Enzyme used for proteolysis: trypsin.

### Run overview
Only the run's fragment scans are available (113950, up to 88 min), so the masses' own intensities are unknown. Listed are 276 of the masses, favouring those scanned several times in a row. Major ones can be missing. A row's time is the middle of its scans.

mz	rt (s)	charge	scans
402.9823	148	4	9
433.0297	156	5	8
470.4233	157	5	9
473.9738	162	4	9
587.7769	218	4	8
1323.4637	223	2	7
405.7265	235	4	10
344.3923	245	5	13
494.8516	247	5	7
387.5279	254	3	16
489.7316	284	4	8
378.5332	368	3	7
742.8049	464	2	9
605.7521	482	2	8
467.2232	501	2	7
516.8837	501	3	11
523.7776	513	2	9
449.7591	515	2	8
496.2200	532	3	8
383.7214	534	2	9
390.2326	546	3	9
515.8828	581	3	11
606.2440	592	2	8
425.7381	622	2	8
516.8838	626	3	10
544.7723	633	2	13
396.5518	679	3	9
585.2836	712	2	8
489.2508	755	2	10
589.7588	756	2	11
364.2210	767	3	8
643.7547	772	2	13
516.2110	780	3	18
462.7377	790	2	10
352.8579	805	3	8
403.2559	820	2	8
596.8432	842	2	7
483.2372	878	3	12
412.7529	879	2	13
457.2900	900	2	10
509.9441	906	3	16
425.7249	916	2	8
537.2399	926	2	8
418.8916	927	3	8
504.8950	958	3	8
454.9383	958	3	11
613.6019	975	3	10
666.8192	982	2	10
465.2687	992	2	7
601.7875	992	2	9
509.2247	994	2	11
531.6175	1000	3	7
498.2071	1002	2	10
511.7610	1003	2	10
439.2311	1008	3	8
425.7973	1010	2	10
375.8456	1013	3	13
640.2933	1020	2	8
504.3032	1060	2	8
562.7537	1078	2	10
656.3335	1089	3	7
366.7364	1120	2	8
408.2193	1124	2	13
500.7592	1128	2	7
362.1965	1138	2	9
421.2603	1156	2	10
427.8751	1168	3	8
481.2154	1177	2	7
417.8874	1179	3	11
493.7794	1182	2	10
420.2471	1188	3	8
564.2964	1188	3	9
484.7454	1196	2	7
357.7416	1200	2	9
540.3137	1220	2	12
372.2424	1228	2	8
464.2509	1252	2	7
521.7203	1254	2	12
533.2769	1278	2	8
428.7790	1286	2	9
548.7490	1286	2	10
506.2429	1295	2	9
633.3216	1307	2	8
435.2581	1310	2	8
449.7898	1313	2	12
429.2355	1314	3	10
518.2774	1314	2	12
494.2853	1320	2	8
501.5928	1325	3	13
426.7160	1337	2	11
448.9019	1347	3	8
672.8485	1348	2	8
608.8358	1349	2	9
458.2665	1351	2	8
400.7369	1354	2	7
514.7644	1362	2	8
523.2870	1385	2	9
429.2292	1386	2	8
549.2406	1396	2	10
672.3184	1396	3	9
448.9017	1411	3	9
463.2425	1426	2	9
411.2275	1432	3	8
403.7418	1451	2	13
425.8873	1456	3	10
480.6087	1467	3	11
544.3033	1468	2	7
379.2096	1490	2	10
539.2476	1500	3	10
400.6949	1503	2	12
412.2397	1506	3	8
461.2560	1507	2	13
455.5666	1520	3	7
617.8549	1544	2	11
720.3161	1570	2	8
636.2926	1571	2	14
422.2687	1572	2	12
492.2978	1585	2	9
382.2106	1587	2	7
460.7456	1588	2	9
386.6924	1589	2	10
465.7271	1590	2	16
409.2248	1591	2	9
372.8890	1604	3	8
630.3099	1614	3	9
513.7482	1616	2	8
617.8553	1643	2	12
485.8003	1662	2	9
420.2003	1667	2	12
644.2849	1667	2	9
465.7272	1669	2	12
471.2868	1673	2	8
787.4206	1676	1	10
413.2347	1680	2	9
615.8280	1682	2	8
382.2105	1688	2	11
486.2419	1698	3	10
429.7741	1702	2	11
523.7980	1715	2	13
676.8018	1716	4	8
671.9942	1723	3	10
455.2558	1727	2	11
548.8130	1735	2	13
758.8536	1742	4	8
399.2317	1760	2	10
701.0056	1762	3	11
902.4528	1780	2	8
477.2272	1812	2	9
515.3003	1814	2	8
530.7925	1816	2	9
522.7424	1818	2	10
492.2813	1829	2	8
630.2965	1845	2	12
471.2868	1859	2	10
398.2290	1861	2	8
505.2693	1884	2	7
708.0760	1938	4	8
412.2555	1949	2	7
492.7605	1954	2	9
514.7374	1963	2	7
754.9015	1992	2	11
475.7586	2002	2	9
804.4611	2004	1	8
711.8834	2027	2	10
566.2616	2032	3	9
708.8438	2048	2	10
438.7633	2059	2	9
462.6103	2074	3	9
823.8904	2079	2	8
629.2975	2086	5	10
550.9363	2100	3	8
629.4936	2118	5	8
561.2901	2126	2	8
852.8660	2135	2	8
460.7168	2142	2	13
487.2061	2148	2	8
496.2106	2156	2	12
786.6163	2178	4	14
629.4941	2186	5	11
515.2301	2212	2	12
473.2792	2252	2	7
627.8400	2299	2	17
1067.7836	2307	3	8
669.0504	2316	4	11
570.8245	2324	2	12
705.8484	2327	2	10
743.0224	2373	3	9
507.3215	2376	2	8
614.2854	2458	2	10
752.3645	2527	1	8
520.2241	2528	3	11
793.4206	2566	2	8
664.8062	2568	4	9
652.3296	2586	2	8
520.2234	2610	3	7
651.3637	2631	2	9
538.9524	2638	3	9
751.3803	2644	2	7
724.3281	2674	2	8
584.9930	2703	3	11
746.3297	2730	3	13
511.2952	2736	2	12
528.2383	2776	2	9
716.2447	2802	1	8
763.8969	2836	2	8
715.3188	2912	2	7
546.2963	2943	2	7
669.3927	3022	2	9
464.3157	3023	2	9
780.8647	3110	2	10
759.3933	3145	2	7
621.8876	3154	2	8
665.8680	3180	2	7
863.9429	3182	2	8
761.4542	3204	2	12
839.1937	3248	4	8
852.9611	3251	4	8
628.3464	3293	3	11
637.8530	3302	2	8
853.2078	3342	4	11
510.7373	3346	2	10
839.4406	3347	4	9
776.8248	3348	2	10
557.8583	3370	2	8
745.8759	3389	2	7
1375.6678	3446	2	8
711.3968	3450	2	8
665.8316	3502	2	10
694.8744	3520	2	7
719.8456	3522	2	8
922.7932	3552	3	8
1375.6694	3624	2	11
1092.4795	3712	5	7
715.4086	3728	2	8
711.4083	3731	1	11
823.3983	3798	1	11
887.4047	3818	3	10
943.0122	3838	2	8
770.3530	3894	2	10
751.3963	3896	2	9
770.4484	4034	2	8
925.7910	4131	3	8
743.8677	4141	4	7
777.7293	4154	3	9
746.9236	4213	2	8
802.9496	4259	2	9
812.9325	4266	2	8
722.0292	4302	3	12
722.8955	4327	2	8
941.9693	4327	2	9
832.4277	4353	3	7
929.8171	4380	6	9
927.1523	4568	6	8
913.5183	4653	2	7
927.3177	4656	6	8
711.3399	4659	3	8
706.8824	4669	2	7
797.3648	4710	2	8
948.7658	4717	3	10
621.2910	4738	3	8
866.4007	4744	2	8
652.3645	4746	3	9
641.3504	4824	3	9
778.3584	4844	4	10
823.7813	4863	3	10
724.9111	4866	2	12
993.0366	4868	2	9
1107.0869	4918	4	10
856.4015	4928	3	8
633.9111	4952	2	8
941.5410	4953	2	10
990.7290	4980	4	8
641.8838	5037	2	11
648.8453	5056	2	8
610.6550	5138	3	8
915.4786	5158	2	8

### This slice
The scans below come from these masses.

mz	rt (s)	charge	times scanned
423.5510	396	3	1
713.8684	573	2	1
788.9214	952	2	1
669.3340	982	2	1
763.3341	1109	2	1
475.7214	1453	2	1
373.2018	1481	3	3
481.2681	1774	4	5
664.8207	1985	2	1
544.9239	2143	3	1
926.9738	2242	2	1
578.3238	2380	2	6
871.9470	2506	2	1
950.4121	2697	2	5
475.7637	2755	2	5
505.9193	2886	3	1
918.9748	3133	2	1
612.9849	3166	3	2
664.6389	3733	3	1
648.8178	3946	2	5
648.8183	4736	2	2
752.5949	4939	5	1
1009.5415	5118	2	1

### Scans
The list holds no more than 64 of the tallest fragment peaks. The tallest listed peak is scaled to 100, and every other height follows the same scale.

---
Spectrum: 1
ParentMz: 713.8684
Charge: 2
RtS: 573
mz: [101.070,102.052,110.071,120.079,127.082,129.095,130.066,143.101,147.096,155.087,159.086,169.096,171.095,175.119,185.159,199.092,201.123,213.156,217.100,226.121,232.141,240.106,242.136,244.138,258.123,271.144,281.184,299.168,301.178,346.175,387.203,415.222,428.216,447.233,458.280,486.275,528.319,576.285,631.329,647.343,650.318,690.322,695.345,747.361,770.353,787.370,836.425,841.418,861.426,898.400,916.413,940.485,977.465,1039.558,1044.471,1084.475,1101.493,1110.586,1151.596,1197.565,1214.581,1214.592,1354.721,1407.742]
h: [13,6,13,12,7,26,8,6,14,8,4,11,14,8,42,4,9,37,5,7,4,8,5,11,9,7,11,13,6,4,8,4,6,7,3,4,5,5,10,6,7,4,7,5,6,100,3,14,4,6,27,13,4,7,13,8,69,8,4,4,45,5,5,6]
Labelled peaks: y1+ = 175.119, y4+ = 447.233, y6+ = 690.322, y7+ = 787.370, y8+ = 916.413, y9+ = 1044.471, y10+ = 1101.493, y11+ = 1214.581, b2+ = 213.156, y7-NH3+ = 770.353, y8-H2O+ = 898.400, y10-NH3+ = 1084.475, y11-NH3+ = 1197.565, int. IGQE = 428.216, imm Q = 101.070
Leading candidate: IVIGQEPNETGNR 0.99

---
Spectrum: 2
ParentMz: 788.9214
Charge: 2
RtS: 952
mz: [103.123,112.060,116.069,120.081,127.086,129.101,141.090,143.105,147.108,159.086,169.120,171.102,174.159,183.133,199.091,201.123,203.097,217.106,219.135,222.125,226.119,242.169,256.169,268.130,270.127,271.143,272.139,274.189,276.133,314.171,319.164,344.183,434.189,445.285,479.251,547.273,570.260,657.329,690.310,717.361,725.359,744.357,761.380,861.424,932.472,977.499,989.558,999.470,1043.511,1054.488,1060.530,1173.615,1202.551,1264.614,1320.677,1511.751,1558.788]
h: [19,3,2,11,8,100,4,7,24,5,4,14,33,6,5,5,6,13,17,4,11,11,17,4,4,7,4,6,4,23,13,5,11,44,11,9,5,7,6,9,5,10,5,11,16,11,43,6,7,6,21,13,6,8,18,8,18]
Labelled peaks: y3+ = 319.164, y4+ = 434.189, y5+ = 547.273, y8+ = 861.424, y9+ = 932.472, y10+ = 1060.530, y11+ = 1173.615, y12+ = 1320.677, y1-H2O+ = 129.101, y10-NH3+ = 1043.511, imm F = 120.081
Leading candidate: KQFIQANTVIDGDK 0.99

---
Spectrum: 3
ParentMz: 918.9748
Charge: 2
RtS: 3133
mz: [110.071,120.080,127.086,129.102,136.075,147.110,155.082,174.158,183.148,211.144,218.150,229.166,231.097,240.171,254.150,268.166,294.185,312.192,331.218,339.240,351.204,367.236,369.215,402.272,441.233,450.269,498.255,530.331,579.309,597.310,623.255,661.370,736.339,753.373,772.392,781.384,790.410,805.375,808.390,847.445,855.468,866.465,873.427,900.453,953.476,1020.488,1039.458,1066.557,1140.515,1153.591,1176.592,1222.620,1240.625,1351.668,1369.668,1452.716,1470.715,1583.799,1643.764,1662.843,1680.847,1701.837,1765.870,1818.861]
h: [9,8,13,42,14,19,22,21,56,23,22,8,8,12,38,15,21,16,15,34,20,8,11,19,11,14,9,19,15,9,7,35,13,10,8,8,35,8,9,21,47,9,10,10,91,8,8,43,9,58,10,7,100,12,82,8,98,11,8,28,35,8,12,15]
Labelled peaks: y2+ = 218.150, y4+ = 402.272, y5+ = 530.331, y6+ = 661.370, y7+ = 790.410, y8+ = 953.476, y9+ = 1066.557, y10+ = 1153.591, y11+ = 1240.625, y12+ = 1369.668, y13+ = 1470.715, y14+ = 1583.799, y15+ = 1680.847, b3+ = 254.150, b4+ = 367.236, y11-H2O+ = 1222.620, y12-H2O+ = 1351.668, y13-H2O+ = 1452.716, y15-H2O+ = 1662.843, b5-H2O+ = 450.269, b6-H2O+ = 579.309, b8-H2O+ = 753.373, b9-H2O+ = 866.465, a2+ = 129.102, a4+ = 339.240, int. GP-CO = 127.086, int. GP = 155.082, int. PL-CO = 183.148, int. PL = 211.144, int. TE = 231.097, int. GPL = 268.166, int. PLT = 312.192, int. GPLT = 369.215, int. PLTE = 441.233, imm Y = 136.075
Leading candidate: VGPLTESSIYEMQALAK 0.99

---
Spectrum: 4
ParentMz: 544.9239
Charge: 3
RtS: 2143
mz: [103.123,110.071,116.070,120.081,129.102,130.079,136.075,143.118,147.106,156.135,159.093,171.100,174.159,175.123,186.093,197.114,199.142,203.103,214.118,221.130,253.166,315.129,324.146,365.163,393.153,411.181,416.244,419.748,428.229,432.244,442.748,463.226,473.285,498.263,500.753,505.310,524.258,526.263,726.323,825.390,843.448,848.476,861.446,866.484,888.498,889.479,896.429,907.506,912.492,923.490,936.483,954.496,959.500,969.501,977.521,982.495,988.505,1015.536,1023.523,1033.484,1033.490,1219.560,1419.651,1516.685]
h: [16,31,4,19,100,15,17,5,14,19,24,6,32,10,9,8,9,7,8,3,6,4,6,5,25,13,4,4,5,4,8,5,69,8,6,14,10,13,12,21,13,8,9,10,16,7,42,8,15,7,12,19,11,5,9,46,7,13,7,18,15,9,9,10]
Labelled peaks: y3+ = 524.258, y5+ = 726.323, y6+ = 825.390, y7+ = 896.429, y8+ = 1033.484, y9+ = 1219.560, y11+ = 1419.651, b2+ = 214.118, y12-NH3+ = 1516.685, int. NAE = 315.129, imm H = 110.071, imm Y = 136.075, imm W = 159.093
Leading candidate: VNAEWHAVSDYWR 0.99

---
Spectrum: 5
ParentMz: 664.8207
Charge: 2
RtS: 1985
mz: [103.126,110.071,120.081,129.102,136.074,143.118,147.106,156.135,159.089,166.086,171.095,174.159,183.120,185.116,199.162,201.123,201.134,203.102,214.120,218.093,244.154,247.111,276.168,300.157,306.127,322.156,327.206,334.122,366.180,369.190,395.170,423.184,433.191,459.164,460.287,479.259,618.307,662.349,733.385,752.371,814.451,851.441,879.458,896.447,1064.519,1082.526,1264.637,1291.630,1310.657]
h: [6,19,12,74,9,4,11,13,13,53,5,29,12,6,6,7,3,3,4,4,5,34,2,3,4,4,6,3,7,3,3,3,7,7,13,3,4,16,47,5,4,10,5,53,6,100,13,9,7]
Labelled peaks: y2+ = 276.168, y4+ = 460.287, y6+ = 662.349, y7+ = 733.385, y8+ = 896.447, y9+ = 1082.526, b2+ = 247.111, b3+ = 433.191, y9-H2O+ = 1064.519, b3-CH4SO+ = 369.190, int. DLA = 300.157, int. M[Oxidation]W-CO = 306.127, int. M[Oxidation]W = 334.122, imm Y = 136.074
Leading candidate: VM[Oxidation]WYASDLATR 0.99

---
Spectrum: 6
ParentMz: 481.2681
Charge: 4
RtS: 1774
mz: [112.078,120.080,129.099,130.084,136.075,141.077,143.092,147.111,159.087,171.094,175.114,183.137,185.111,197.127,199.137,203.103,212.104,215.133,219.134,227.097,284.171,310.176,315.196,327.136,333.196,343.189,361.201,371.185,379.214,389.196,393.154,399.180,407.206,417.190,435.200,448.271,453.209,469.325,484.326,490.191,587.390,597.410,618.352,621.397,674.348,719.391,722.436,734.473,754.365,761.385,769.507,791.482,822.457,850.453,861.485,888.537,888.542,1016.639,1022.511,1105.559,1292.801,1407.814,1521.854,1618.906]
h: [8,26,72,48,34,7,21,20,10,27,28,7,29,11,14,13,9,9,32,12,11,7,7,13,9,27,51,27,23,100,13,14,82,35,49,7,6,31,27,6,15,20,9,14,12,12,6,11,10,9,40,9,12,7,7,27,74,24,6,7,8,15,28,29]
Labelled peaks: y4+ = 484.326, y5+ = 597.410, y6+ = 734.473, y7+ = 791.482, y8+ = 888.542, y9+ = 1016.639, y11+ = 1292.801, y12+ = 1407.814, y13+ = 1521.854, y14+ = 1618.906, b2+ = 203.103, int. PNDY = 490.191, imm Y = 136.075
Leading candidate: TTTPNDYLKPGHIVPLR 0.99

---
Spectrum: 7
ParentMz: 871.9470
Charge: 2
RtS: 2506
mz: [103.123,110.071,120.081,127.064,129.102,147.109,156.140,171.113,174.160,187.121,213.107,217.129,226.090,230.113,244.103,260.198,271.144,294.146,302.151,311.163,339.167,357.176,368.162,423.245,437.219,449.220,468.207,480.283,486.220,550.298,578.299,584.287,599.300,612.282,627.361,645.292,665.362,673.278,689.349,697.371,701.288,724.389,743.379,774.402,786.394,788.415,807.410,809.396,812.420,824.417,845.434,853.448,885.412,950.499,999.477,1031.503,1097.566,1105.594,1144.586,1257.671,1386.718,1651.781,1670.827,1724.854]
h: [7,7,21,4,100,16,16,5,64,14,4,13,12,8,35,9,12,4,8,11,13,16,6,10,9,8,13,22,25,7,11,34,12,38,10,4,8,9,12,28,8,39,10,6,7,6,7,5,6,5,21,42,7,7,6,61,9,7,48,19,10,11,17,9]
Labelled peaks: y2+ = 260.198, y6+ = 689.349, y7+ = 788.415, y8+ = 845.434, y10+ = 1031.503, y11+ = 1144.586, y12+ = 1257.671, y13+ = 1386.718, b3+ = 357.176, b4+ = 486.220, b5+ = 599.300, y1-H2O+ = 129.102, b3-H2O+ = 339.167, b4-H2O+ = 468.207
Leading candidate: ENIEIIGEGVNEADLK 0.99

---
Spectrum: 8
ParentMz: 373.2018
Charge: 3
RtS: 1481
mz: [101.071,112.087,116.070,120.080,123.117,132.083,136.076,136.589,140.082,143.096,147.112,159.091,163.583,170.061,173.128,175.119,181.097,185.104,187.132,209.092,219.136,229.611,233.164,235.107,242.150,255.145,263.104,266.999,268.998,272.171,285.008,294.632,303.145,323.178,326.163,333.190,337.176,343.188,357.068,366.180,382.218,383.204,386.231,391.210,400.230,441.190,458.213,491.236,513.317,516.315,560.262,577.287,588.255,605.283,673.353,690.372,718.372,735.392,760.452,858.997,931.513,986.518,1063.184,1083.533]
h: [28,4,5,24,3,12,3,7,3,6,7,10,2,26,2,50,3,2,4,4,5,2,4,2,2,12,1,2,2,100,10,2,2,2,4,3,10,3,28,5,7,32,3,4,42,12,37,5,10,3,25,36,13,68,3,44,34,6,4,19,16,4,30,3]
Labelled peaks: y1+ = 175.119, y2+ = 272.171, y2++ = 136.589, y3+ = 400.230, y4+ = 513.317, y7+ = 931.513, b2+ = 343.188, b3+ = 458.213, b3++ = 229.611, b4+ = 605.283, b4++ = 303.145, b5+ = 718.372, y2-NH3+ = 255.145, y3-H2O+ = 382.218, y3-NH3+ = 383.204, b2-NH3+ = 326.163, b2-NH3++ = 163.583, b3-NH3+ = 441.190, b4-NH3+ = 588.255, b4-NH3++ = 294.632, a4+ = 577.287, a5+ = 690.372, int. DF-CO = 235.107, int. LQ = 242.150, int. DF = 263.104, imm Q = 101.071, imm R-NH3 = 112.087, imm F = 120.080, imm W = 159.091
Leading candidate: WRDFLQPR 0.99

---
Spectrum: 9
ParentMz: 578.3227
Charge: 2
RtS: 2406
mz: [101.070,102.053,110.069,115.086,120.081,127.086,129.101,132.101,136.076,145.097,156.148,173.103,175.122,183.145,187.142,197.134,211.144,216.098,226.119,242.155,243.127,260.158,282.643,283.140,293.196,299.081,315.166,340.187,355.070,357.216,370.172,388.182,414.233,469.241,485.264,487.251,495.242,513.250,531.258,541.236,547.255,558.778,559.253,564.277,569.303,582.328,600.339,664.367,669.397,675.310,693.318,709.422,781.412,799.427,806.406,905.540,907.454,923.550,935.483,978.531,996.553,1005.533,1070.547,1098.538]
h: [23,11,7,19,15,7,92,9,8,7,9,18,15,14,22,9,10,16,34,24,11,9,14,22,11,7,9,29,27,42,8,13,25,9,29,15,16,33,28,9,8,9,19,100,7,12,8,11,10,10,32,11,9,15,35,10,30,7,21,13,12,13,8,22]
Labelled peaks: y1+ = 132.101, y2+ = 260.158, y3+ = 357.216, y4+ = 414.233, y5+ = 485.264, y7+ = 669.397, b4+ = 388.182, b5+ = 487.251, b6+ = 600.339, b9+ = 799.427, y3-NH3+ = 340.187, b4-H2O+ = 370.172, b5-H2O+ = 469.241, b6-H2O+ = 582.328, b9-H2O+ = 781.412, a2+ = 145.097, int. AGP = 226.119, int. GPQ = 283.140, int. SQV = 315.166, imm Q = 101.070
Leading candidate: ATSQVLAAGPQL 0.99

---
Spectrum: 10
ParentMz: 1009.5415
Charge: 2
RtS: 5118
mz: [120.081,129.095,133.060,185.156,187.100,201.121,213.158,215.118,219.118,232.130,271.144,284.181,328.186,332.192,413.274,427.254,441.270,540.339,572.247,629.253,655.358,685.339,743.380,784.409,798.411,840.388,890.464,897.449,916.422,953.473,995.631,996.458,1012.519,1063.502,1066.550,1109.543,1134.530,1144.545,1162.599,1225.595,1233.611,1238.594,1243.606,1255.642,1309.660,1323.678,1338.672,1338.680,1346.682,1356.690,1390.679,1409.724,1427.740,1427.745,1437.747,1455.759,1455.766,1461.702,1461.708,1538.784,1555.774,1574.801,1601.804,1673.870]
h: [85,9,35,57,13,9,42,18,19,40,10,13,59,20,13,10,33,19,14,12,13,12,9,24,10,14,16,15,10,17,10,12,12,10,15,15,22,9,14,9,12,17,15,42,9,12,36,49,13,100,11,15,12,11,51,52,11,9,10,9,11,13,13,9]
Labelled peaks: y1+ = 133.060, y2+ = 232.130, b2+ = 213.158, b3+ = 328.186, b4+ = 441.270, b5+ = 540.339, b7+ = 784.409, b9+ = 1012.519, b11+ = 1255.642, b12+ = 1356.690, b13+ = 1455.759, b15+ = 1673.870, y12-NH3+ = 1346.682, y13-NH3+ = 1461.708, b12-H2O+ = 1338.680, b13-H2O+ = 1437.747, a4+ = 413.274, int. TV = 201.121, int. VDLV = 427.254, imm F = 120.081
Leading candidate: IVDLVDELDKDTVFALVN 0.99

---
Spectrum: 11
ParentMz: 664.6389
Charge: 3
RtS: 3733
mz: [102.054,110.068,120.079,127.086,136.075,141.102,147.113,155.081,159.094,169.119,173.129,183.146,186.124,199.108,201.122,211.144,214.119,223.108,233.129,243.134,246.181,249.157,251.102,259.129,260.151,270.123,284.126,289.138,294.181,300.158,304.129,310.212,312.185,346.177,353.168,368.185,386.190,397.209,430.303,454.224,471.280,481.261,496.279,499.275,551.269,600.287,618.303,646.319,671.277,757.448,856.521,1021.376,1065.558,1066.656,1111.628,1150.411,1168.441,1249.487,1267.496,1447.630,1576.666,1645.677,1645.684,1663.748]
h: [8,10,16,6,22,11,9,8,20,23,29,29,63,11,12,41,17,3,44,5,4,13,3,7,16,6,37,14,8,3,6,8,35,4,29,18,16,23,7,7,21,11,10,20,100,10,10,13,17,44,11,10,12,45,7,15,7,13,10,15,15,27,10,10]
Labelled peaks: no assignments
Leading candidate: unidentified

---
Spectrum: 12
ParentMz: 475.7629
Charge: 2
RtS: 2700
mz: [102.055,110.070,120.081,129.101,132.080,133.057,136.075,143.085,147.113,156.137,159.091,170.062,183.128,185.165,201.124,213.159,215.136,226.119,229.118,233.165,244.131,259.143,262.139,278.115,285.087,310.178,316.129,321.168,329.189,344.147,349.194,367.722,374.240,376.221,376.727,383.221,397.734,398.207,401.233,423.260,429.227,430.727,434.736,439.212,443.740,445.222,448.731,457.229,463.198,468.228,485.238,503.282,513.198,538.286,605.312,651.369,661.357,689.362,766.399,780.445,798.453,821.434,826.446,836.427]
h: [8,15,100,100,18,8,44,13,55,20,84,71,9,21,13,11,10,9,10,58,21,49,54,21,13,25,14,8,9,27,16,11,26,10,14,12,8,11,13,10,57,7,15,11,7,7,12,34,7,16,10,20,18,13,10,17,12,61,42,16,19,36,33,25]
Labelled peaks: y1+ = 147.113, y3+ = 374.240, y4+ = 503.282, y6+ = 836.427, b5+ = 689.362, y1-H2O+ = 129.101, y2-NH3+ = 244.131, b3-H2O+ = 429.227, a2+ = 233.165, int. FWE = 463.198, imm E = 102.055, imm F = 120.081, imm W = 159.091
Leading candidate: LFWELNK isolated at M+1 0.95

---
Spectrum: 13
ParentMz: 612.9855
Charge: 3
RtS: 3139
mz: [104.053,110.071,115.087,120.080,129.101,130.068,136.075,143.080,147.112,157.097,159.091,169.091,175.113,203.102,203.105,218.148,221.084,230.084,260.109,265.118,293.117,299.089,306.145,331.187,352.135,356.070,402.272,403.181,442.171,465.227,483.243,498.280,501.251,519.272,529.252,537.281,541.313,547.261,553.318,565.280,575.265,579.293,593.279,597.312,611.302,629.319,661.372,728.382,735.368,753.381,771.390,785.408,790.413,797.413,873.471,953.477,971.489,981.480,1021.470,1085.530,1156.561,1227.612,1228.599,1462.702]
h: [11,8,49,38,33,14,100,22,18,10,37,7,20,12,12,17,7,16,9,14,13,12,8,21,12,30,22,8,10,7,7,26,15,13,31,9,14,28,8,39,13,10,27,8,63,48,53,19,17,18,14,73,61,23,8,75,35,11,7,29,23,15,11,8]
Same neutral mass as scan 3, in a different charge state and at about the same time. Recurring here: that scan's y2+, y4+, y6+, y7+ and y8+.
Labelled peaks: y1+ = 147.112, y2+ = 218.148, y4+ = 402.272, y6+ = 661.372, y6++ = 331.187, y7+ = 790.413, y8+ = 953.477, b2+ = 157.097, b8+ = 771.390, b8-H2O+ = 753.381, a2+ = 129.101, imm M = 104.053, imm Y = 136.075
Leading candidate: VGPLTESSIYEMQALAK 0.99
Probable co-eluting peptide: AANDSFAANWGVMVSHR, charge 3, m/z 611.62; its peaks: b2+ = 143.080, y4+ = 498.280, y5+ = 629.319, y6+ = 728.382, y7+ = 785.408, y8+ = 971.489, y9+ = 1085.530, y10+ = 1156.561, y11+ = 1227.612

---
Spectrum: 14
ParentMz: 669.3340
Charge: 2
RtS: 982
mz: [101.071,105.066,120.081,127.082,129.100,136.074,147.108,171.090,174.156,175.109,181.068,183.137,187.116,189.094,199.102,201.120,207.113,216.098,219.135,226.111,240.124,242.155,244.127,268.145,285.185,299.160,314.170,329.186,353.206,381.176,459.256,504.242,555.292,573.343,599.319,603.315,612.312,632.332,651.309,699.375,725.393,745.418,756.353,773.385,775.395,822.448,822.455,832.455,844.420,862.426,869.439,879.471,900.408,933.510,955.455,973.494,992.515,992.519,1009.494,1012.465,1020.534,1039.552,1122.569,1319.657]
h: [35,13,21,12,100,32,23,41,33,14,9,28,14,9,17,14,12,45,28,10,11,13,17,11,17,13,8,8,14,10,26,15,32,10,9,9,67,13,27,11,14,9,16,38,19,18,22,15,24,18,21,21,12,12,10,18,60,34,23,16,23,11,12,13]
Labelled peaks: y4+ = 504.242, y5+ = 603.315, y7+ = 775.395, y8+ = 862.426, y9+ = 1009.494, y10+ = 1122.569, b2+ = 216.098, y8-H2O+ = 844.420, imm Q = 101.071, imm F = 120.081
Leading candidate: SQIFSTAVDNQK 0.90

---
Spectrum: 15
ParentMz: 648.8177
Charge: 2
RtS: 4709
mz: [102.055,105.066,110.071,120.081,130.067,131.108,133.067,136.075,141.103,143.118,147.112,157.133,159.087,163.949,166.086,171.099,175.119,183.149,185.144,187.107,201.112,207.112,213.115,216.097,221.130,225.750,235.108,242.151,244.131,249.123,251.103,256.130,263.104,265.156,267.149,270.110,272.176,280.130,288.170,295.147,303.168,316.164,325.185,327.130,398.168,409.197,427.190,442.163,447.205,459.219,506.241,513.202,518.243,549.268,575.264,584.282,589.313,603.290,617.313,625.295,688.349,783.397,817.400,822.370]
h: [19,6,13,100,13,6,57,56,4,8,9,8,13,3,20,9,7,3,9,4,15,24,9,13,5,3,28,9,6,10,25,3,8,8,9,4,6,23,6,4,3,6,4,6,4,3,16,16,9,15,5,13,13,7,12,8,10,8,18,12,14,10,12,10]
Labelled peaks: y1+ = 166.086, y2+ = 265.156, b2+ = 316.164, b3+ = 447.205, b4+ = 518.243, b5+ = 617.313, b6+ = 688.349, b7+ = 817.400, a2+ = 288.170, a5+ = 589.313, int. AVA = 242.151, imm E = 102.055, imm F = 120.081
Leading candidate: W[Oxidation]IMAVAESQVF 0.60; or WIM[Oxidation]AVAESQVF 0.25

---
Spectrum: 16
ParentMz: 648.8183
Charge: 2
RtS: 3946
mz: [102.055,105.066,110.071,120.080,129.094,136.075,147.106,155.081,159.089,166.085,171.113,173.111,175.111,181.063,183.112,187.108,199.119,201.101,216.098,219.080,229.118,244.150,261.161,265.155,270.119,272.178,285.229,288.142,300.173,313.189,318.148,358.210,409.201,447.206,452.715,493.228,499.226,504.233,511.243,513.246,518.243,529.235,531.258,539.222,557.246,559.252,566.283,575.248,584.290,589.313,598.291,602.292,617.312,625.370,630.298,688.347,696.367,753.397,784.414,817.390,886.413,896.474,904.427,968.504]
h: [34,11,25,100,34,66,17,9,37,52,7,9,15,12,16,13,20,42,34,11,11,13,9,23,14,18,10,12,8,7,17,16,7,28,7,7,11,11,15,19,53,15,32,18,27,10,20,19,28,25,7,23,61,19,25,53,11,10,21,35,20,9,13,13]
Labelled peaks: y1+ = 166.085, y2+ = 265.155, b2+ = 300.173, b3+ = 447.206, b4+ = 518.243, b5+ = 617.312, b6+ = 688.347, b7+ = 817.390, b8+ = 904.427, b7-CH4SO+ = 753.397, b8-H2O+ = 886.413, a2+ = 272.178, a5+ = 589.313, int. M[Oxidation]AV = 318.148, imm E = 102.055, imm F = 120.080, imm W = 159.089
Leading candidate: WIM[Oxidation]AVAESQVF 0.98

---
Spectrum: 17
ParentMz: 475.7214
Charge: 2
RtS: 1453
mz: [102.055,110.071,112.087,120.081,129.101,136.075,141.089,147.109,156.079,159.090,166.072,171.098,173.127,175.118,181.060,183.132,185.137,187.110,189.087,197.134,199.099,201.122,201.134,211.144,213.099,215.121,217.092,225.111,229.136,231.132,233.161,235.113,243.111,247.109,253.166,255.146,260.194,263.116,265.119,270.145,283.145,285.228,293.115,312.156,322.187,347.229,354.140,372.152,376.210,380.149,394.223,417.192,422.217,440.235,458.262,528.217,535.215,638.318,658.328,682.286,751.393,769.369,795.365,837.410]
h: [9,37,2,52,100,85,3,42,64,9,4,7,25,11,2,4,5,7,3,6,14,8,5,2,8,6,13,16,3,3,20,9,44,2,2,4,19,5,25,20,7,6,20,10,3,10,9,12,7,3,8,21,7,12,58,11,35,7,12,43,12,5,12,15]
Labelled peaks: y1+ = 156.079, y2+ = 213.099, y4+ = 417.192, y6+ = 658.328, b2+ = 293.115, b7+ = 795.365, y5-NH3+ = 528.217, y7-H2O+ = 769.369, a2+ = 265.119, imm E = 102.055, imm H = 110.071, imm F = 120.081, imm Y = 136.075
Leading candidate: YELQFGGH 0.90

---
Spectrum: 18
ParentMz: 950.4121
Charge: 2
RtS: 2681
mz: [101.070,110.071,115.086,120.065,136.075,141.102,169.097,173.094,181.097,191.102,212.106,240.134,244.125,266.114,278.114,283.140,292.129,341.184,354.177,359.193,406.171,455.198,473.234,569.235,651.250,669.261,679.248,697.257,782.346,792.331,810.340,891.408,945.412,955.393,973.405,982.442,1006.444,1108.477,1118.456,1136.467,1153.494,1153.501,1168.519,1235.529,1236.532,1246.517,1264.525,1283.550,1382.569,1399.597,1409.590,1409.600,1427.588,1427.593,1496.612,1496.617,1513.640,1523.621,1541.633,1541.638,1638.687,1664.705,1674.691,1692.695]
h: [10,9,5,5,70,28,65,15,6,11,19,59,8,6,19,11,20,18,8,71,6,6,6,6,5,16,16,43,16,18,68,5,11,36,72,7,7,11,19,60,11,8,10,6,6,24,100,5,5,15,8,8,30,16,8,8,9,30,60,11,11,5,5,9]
Labelled peaks: y1+ = 120.065, y2+ = 191.102, y4+ = 359.193, y5+ = 473.234, b5+ = 697.257, b6+ = 810.340, b7+ = 973.405, b8+ = 1136.467, b9+ = 1264.525, b10+ = 1427.588, b11+ = 1541.633, b12+ = 1638.687, y2-H2O+ = 173.094, y4-H2O+ = 341.184, b5-H2O+ = 679.248, b6-H2O+ = 792.331, b7-H2O+ = 955.393, b8-H2O+ = 1118.456, b9-H2O+ = 1246.517, b10-H2O+ = 1409.590, b11-H2O+ = 1523.621, b13-NH3+ = 1692.695, a5+ = 669.261, a6+ = 782.346, a7+ = 945.412, a8+ = 1108.477, a9+ = 1236.532, a10+ = 1399.597, a11+ = 1513.640, int. PA-CO = 141.102, int. PA = 169.097, int. PAA = 240.134, int. YN = 278.114, int. NPA = 283.140, int. YQ = 292.129, int. NPAA = 354.177, int. QYN = 406.171, int. YQYN = 569.235, imm Q = 101.070, imm H = 110.071, imm Y = 136.075
Leading candidate: EEDWHLYYQYNPAAT 0.99

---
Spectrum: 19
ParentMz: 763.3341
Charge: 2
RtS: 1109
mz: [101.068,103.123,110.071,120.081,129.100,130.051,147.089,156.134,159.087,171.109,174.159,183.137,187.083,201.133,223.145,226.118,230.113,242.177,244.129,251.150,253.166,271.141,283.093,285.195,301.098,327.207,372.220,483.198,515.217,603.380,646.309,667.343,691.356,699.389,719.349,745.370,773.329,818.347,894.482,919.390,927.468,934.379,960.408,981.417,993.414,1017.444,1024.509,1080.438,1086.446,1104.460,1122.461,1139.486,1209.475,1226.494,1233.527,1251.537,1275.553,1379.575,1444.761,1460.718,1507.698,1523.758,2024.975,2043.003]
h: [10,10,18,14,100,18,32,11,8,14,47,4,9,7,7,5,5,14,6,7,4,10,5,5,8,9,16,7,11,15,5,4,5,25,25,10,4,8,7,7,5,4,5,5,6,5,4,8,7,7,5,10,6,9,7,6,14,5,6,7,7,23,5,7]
Labelled peaks: y7+ = 818.347, y8+ = 919.390, y10+ = 1139.486, y11+ = 1226.494, b9+ = 960.408, b10+ = 1017.444, b11+ = 1104.460, b12+ = 1251.537, b13+ = 1379.575, y1-NH3+ = 130.051, y10-NH3+ = 1122.461, y11-NH3+ = 1209.475, b11-H2O+ = 1086.446, b12-H2O+ = 1233.527, imm H = 110.071, imm F = 120.081
Leading candidate: ADLSGYTHDGSFQQ 0.99

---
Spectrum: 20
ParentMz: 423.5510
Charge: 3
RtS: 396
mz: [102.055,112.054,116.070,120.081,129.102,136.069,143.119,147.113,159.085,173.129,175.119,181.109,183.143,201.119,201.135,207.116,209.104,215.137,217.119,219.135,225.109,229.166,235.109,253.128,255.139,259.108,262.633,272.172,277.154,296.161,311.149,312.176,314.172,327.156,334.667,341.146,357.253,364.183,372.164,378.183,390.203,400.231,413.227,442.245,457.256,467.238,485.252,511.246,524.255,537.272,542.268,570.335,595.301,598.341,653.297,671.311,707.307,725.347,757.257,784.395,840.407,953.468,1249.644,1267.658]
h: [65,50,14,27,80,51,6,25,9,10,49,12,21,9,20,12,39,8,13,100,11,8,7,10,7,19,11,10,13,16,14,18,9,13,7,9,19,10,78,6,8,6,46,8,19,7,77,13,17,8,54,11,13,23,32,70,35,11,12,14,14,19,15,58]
Labelled peaks: y1+ = 175.119, y2+ = 312.176, y3+ = 413.227, y3++ = 207.116, y4+ = 542.268, y5+ = 671.311, y6+ = 784.395, b2+ = 209.104, b3+ = 372.164, b4+ = 485.252, b5+ = 598.341, y4-H2O+ = 524.255, y4-H2O++ = 262.633, y5-H2O+ = 653.297, y5-H2O++ = 327.156, b4-H2O+ = 467.238, a2+ = 181.109, a4+ = 457.256, imm E = 102.055
Leading candidate: HAYLLEETHR 0.99

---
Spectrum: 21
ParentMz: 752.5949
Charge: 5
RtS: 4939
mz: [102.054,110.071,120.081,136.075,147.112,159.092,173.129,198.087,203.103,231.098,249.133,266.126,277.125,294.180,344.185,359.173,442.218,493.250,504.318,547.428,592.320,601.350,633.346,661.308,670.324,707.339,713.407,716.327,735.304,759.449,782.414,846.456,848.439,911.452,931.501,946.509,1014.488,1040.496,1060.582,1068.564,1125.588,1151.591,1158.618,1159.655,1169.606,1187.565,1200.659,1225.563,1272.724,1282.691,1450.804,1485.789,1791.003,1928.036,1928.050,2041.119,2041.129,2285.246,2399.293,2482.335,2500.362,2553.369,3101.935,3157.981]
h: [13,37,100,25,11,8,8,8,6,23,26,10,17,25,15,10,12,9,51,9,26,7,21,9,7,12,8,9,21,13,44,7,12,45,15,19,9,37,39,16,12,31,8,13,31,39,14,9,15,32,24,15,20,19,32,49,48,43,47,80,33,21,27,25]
Labelled peaks: y1+ = 147.112, y2+ = 294.180, y4+ = 504.318, y6+ = 782.414, y7+ = 911.452, y8+ = 1040.496, y9+ = 1187.565, b2+ = 266.126, b4+ = 493.250, b5+ = 592.320, b8+ = 931.501, b9+ = 1068.564, b10+ = 1169.606, b11+ = 1282.691, b13+ = 1450.804, b16+ = 1791.003, b17+ = 1928.050, b18+ = 2041.129, b19+++ = 713.407, b20+ = 2285.246, b21+ = 2399.293, b22+ = 2500.362, b10-H2O+ = 1151.591, b11-NH3++ = 633.346, b19-H2O++ = 1060.582, b22-H2O+ = 2482.335, b23-H2O+ = 2553.369, int. PFN = 359.173, imm E = 102.054, imm H = 110.071, imm F = 120.081, imm Y = 136.075
Leading candidate: HQNLVPLEHTLPALLNHLPFNTAFEEYDPIFK isolated at M+1 0.95

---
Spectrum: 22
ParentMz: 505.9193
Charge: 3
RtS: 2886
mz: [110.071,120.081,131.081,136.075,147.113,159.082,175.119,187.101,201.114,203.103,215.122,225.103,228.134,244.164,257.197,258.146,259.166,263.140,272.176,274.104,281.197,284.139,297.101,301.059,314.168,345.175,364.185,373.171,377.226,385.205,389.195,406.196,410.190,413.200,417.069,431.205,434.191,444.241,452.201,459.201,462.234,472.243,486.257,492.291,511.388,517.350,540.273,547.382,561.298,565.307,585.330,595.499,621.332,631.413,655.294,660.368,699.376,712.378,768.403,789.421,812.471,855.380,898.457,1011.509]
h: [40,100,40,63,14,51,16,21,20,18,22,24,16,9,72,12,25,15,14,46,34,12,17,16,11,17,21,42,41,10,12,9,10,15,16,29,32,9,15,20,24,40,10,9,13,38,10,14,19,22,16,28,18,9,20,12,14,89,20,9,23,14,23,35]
Labelled peaks: y1+ = 147.113, y3+ = 462.234, y4+ = 561.298, y5+ = 660.368, y6+ = 789.421, b5+ = 655.294, b7+ = 855.380, y2-H2O+ = 258.146, imm H = 110.071, imm F = 120.081
Leading candidate: SHPWFAEVVWEK isolated at M+1 0.80

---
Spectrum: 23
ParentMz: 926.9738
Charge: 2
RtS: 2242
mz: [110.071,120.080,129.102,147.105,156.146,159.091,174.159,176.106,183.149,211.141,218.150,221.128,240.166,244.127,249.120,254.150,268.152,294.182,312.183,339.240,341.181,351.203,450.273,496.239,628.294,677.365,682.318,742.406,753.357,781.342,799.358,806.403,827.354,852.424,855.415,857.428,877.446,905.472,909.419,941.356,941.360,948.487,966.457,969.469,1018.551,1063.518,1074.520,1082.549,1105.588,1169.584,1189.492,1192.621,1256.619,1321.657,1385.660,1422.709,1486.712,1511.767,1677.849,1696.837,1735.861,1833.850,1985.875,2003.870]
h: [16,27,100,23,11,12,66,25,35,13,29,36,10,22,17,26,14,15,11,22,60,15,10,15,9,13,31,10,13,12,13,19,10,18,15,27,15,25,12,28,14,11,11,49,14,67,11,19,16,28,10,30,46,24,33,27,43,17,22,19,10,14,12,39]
Compared with scan 3, this peptide measures about 16.00 Da heavier. Shared peaks include scan 3's b3+ and y2+. Moved by the same mass: scan 3's y6+ to 677.365, y7+ to 806.403, y8+ to 969.469, y9+ to 1082.549, y10+ to 1169.584.
Labelled peaks: y2+ = 218.150, y6+ = 677.365, y7+ = 806.403, y8+ = 969.469, y9+ = 1082.549, y10+ = 1169.584, y11+ = 1256.619, y12+ = 1385.660, y13+ = 1486.712, y15+ = 1696.837, y16++ = 877.446, b3+ = 254.150, y7-CH4SO+ = 742.406, y8-CH4SO+ = 905.472, y9-CH4SO+ = 1018.551, y10-CH4SO+ = 1105.588, y11-CH4SO+ = 1192.621, y12-CH4SO+ = 1321.657, y13-CH4SO+ = 1422.709, y16-H2O+ = 1735.861, b5-H2O+ = 450.273, a2+ = 129.102
Leading candidate: VGPLTESSIYEM[Oxidation]QALAK 0.99

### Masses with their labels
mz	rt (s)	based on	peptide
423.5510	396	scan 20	HAYLLEETHR
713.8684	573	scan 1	IVIGQEPNETGNR
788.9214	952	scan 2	KQFIQANTVIDGDK
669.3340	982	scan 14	SQIFSTAVDNQK
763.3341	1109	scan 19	ADLSGYTHDGSFQQ
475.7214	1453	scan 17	YELQFGGH
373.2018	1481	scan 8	WRDFLQPR
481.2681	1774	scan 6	TTTPNDYLKPGHIVPLR
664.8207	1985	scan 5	VM[Oxidation]WYASDLATR
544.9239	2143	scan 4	VNAEWHAVSDYWR
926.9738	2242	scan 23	VGPLTESSIYEM[Oxidation]QALAK
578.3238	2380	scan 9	ATSQVLAAGPQL
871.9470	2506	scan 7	ENIEIIGEGVNEADLK
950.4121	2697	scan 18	EEDWHLYYQYNPAAT
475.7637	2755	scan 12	LFWELNK isolated at M+1
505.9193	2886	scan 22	SHPWFAEVVWEK isolated at M+1 (uncertain)
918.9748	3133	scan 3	VGPLTESSIYEMQALAK
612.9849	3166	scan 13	VGPLTESSIYEMQALAK
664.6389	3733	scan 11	not assigned
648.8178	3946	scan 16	WIM[Oxidation]AVAESQVF
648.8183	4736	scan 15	W[Oxidation]IMAVAESQVF (site uncertain)
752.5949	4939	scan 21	HQNLVPLEHTLPALLNHLPFNTAFEEYDPIFK isolated at M+1
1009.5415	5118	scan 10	IVDLVDELDKDTVFALVN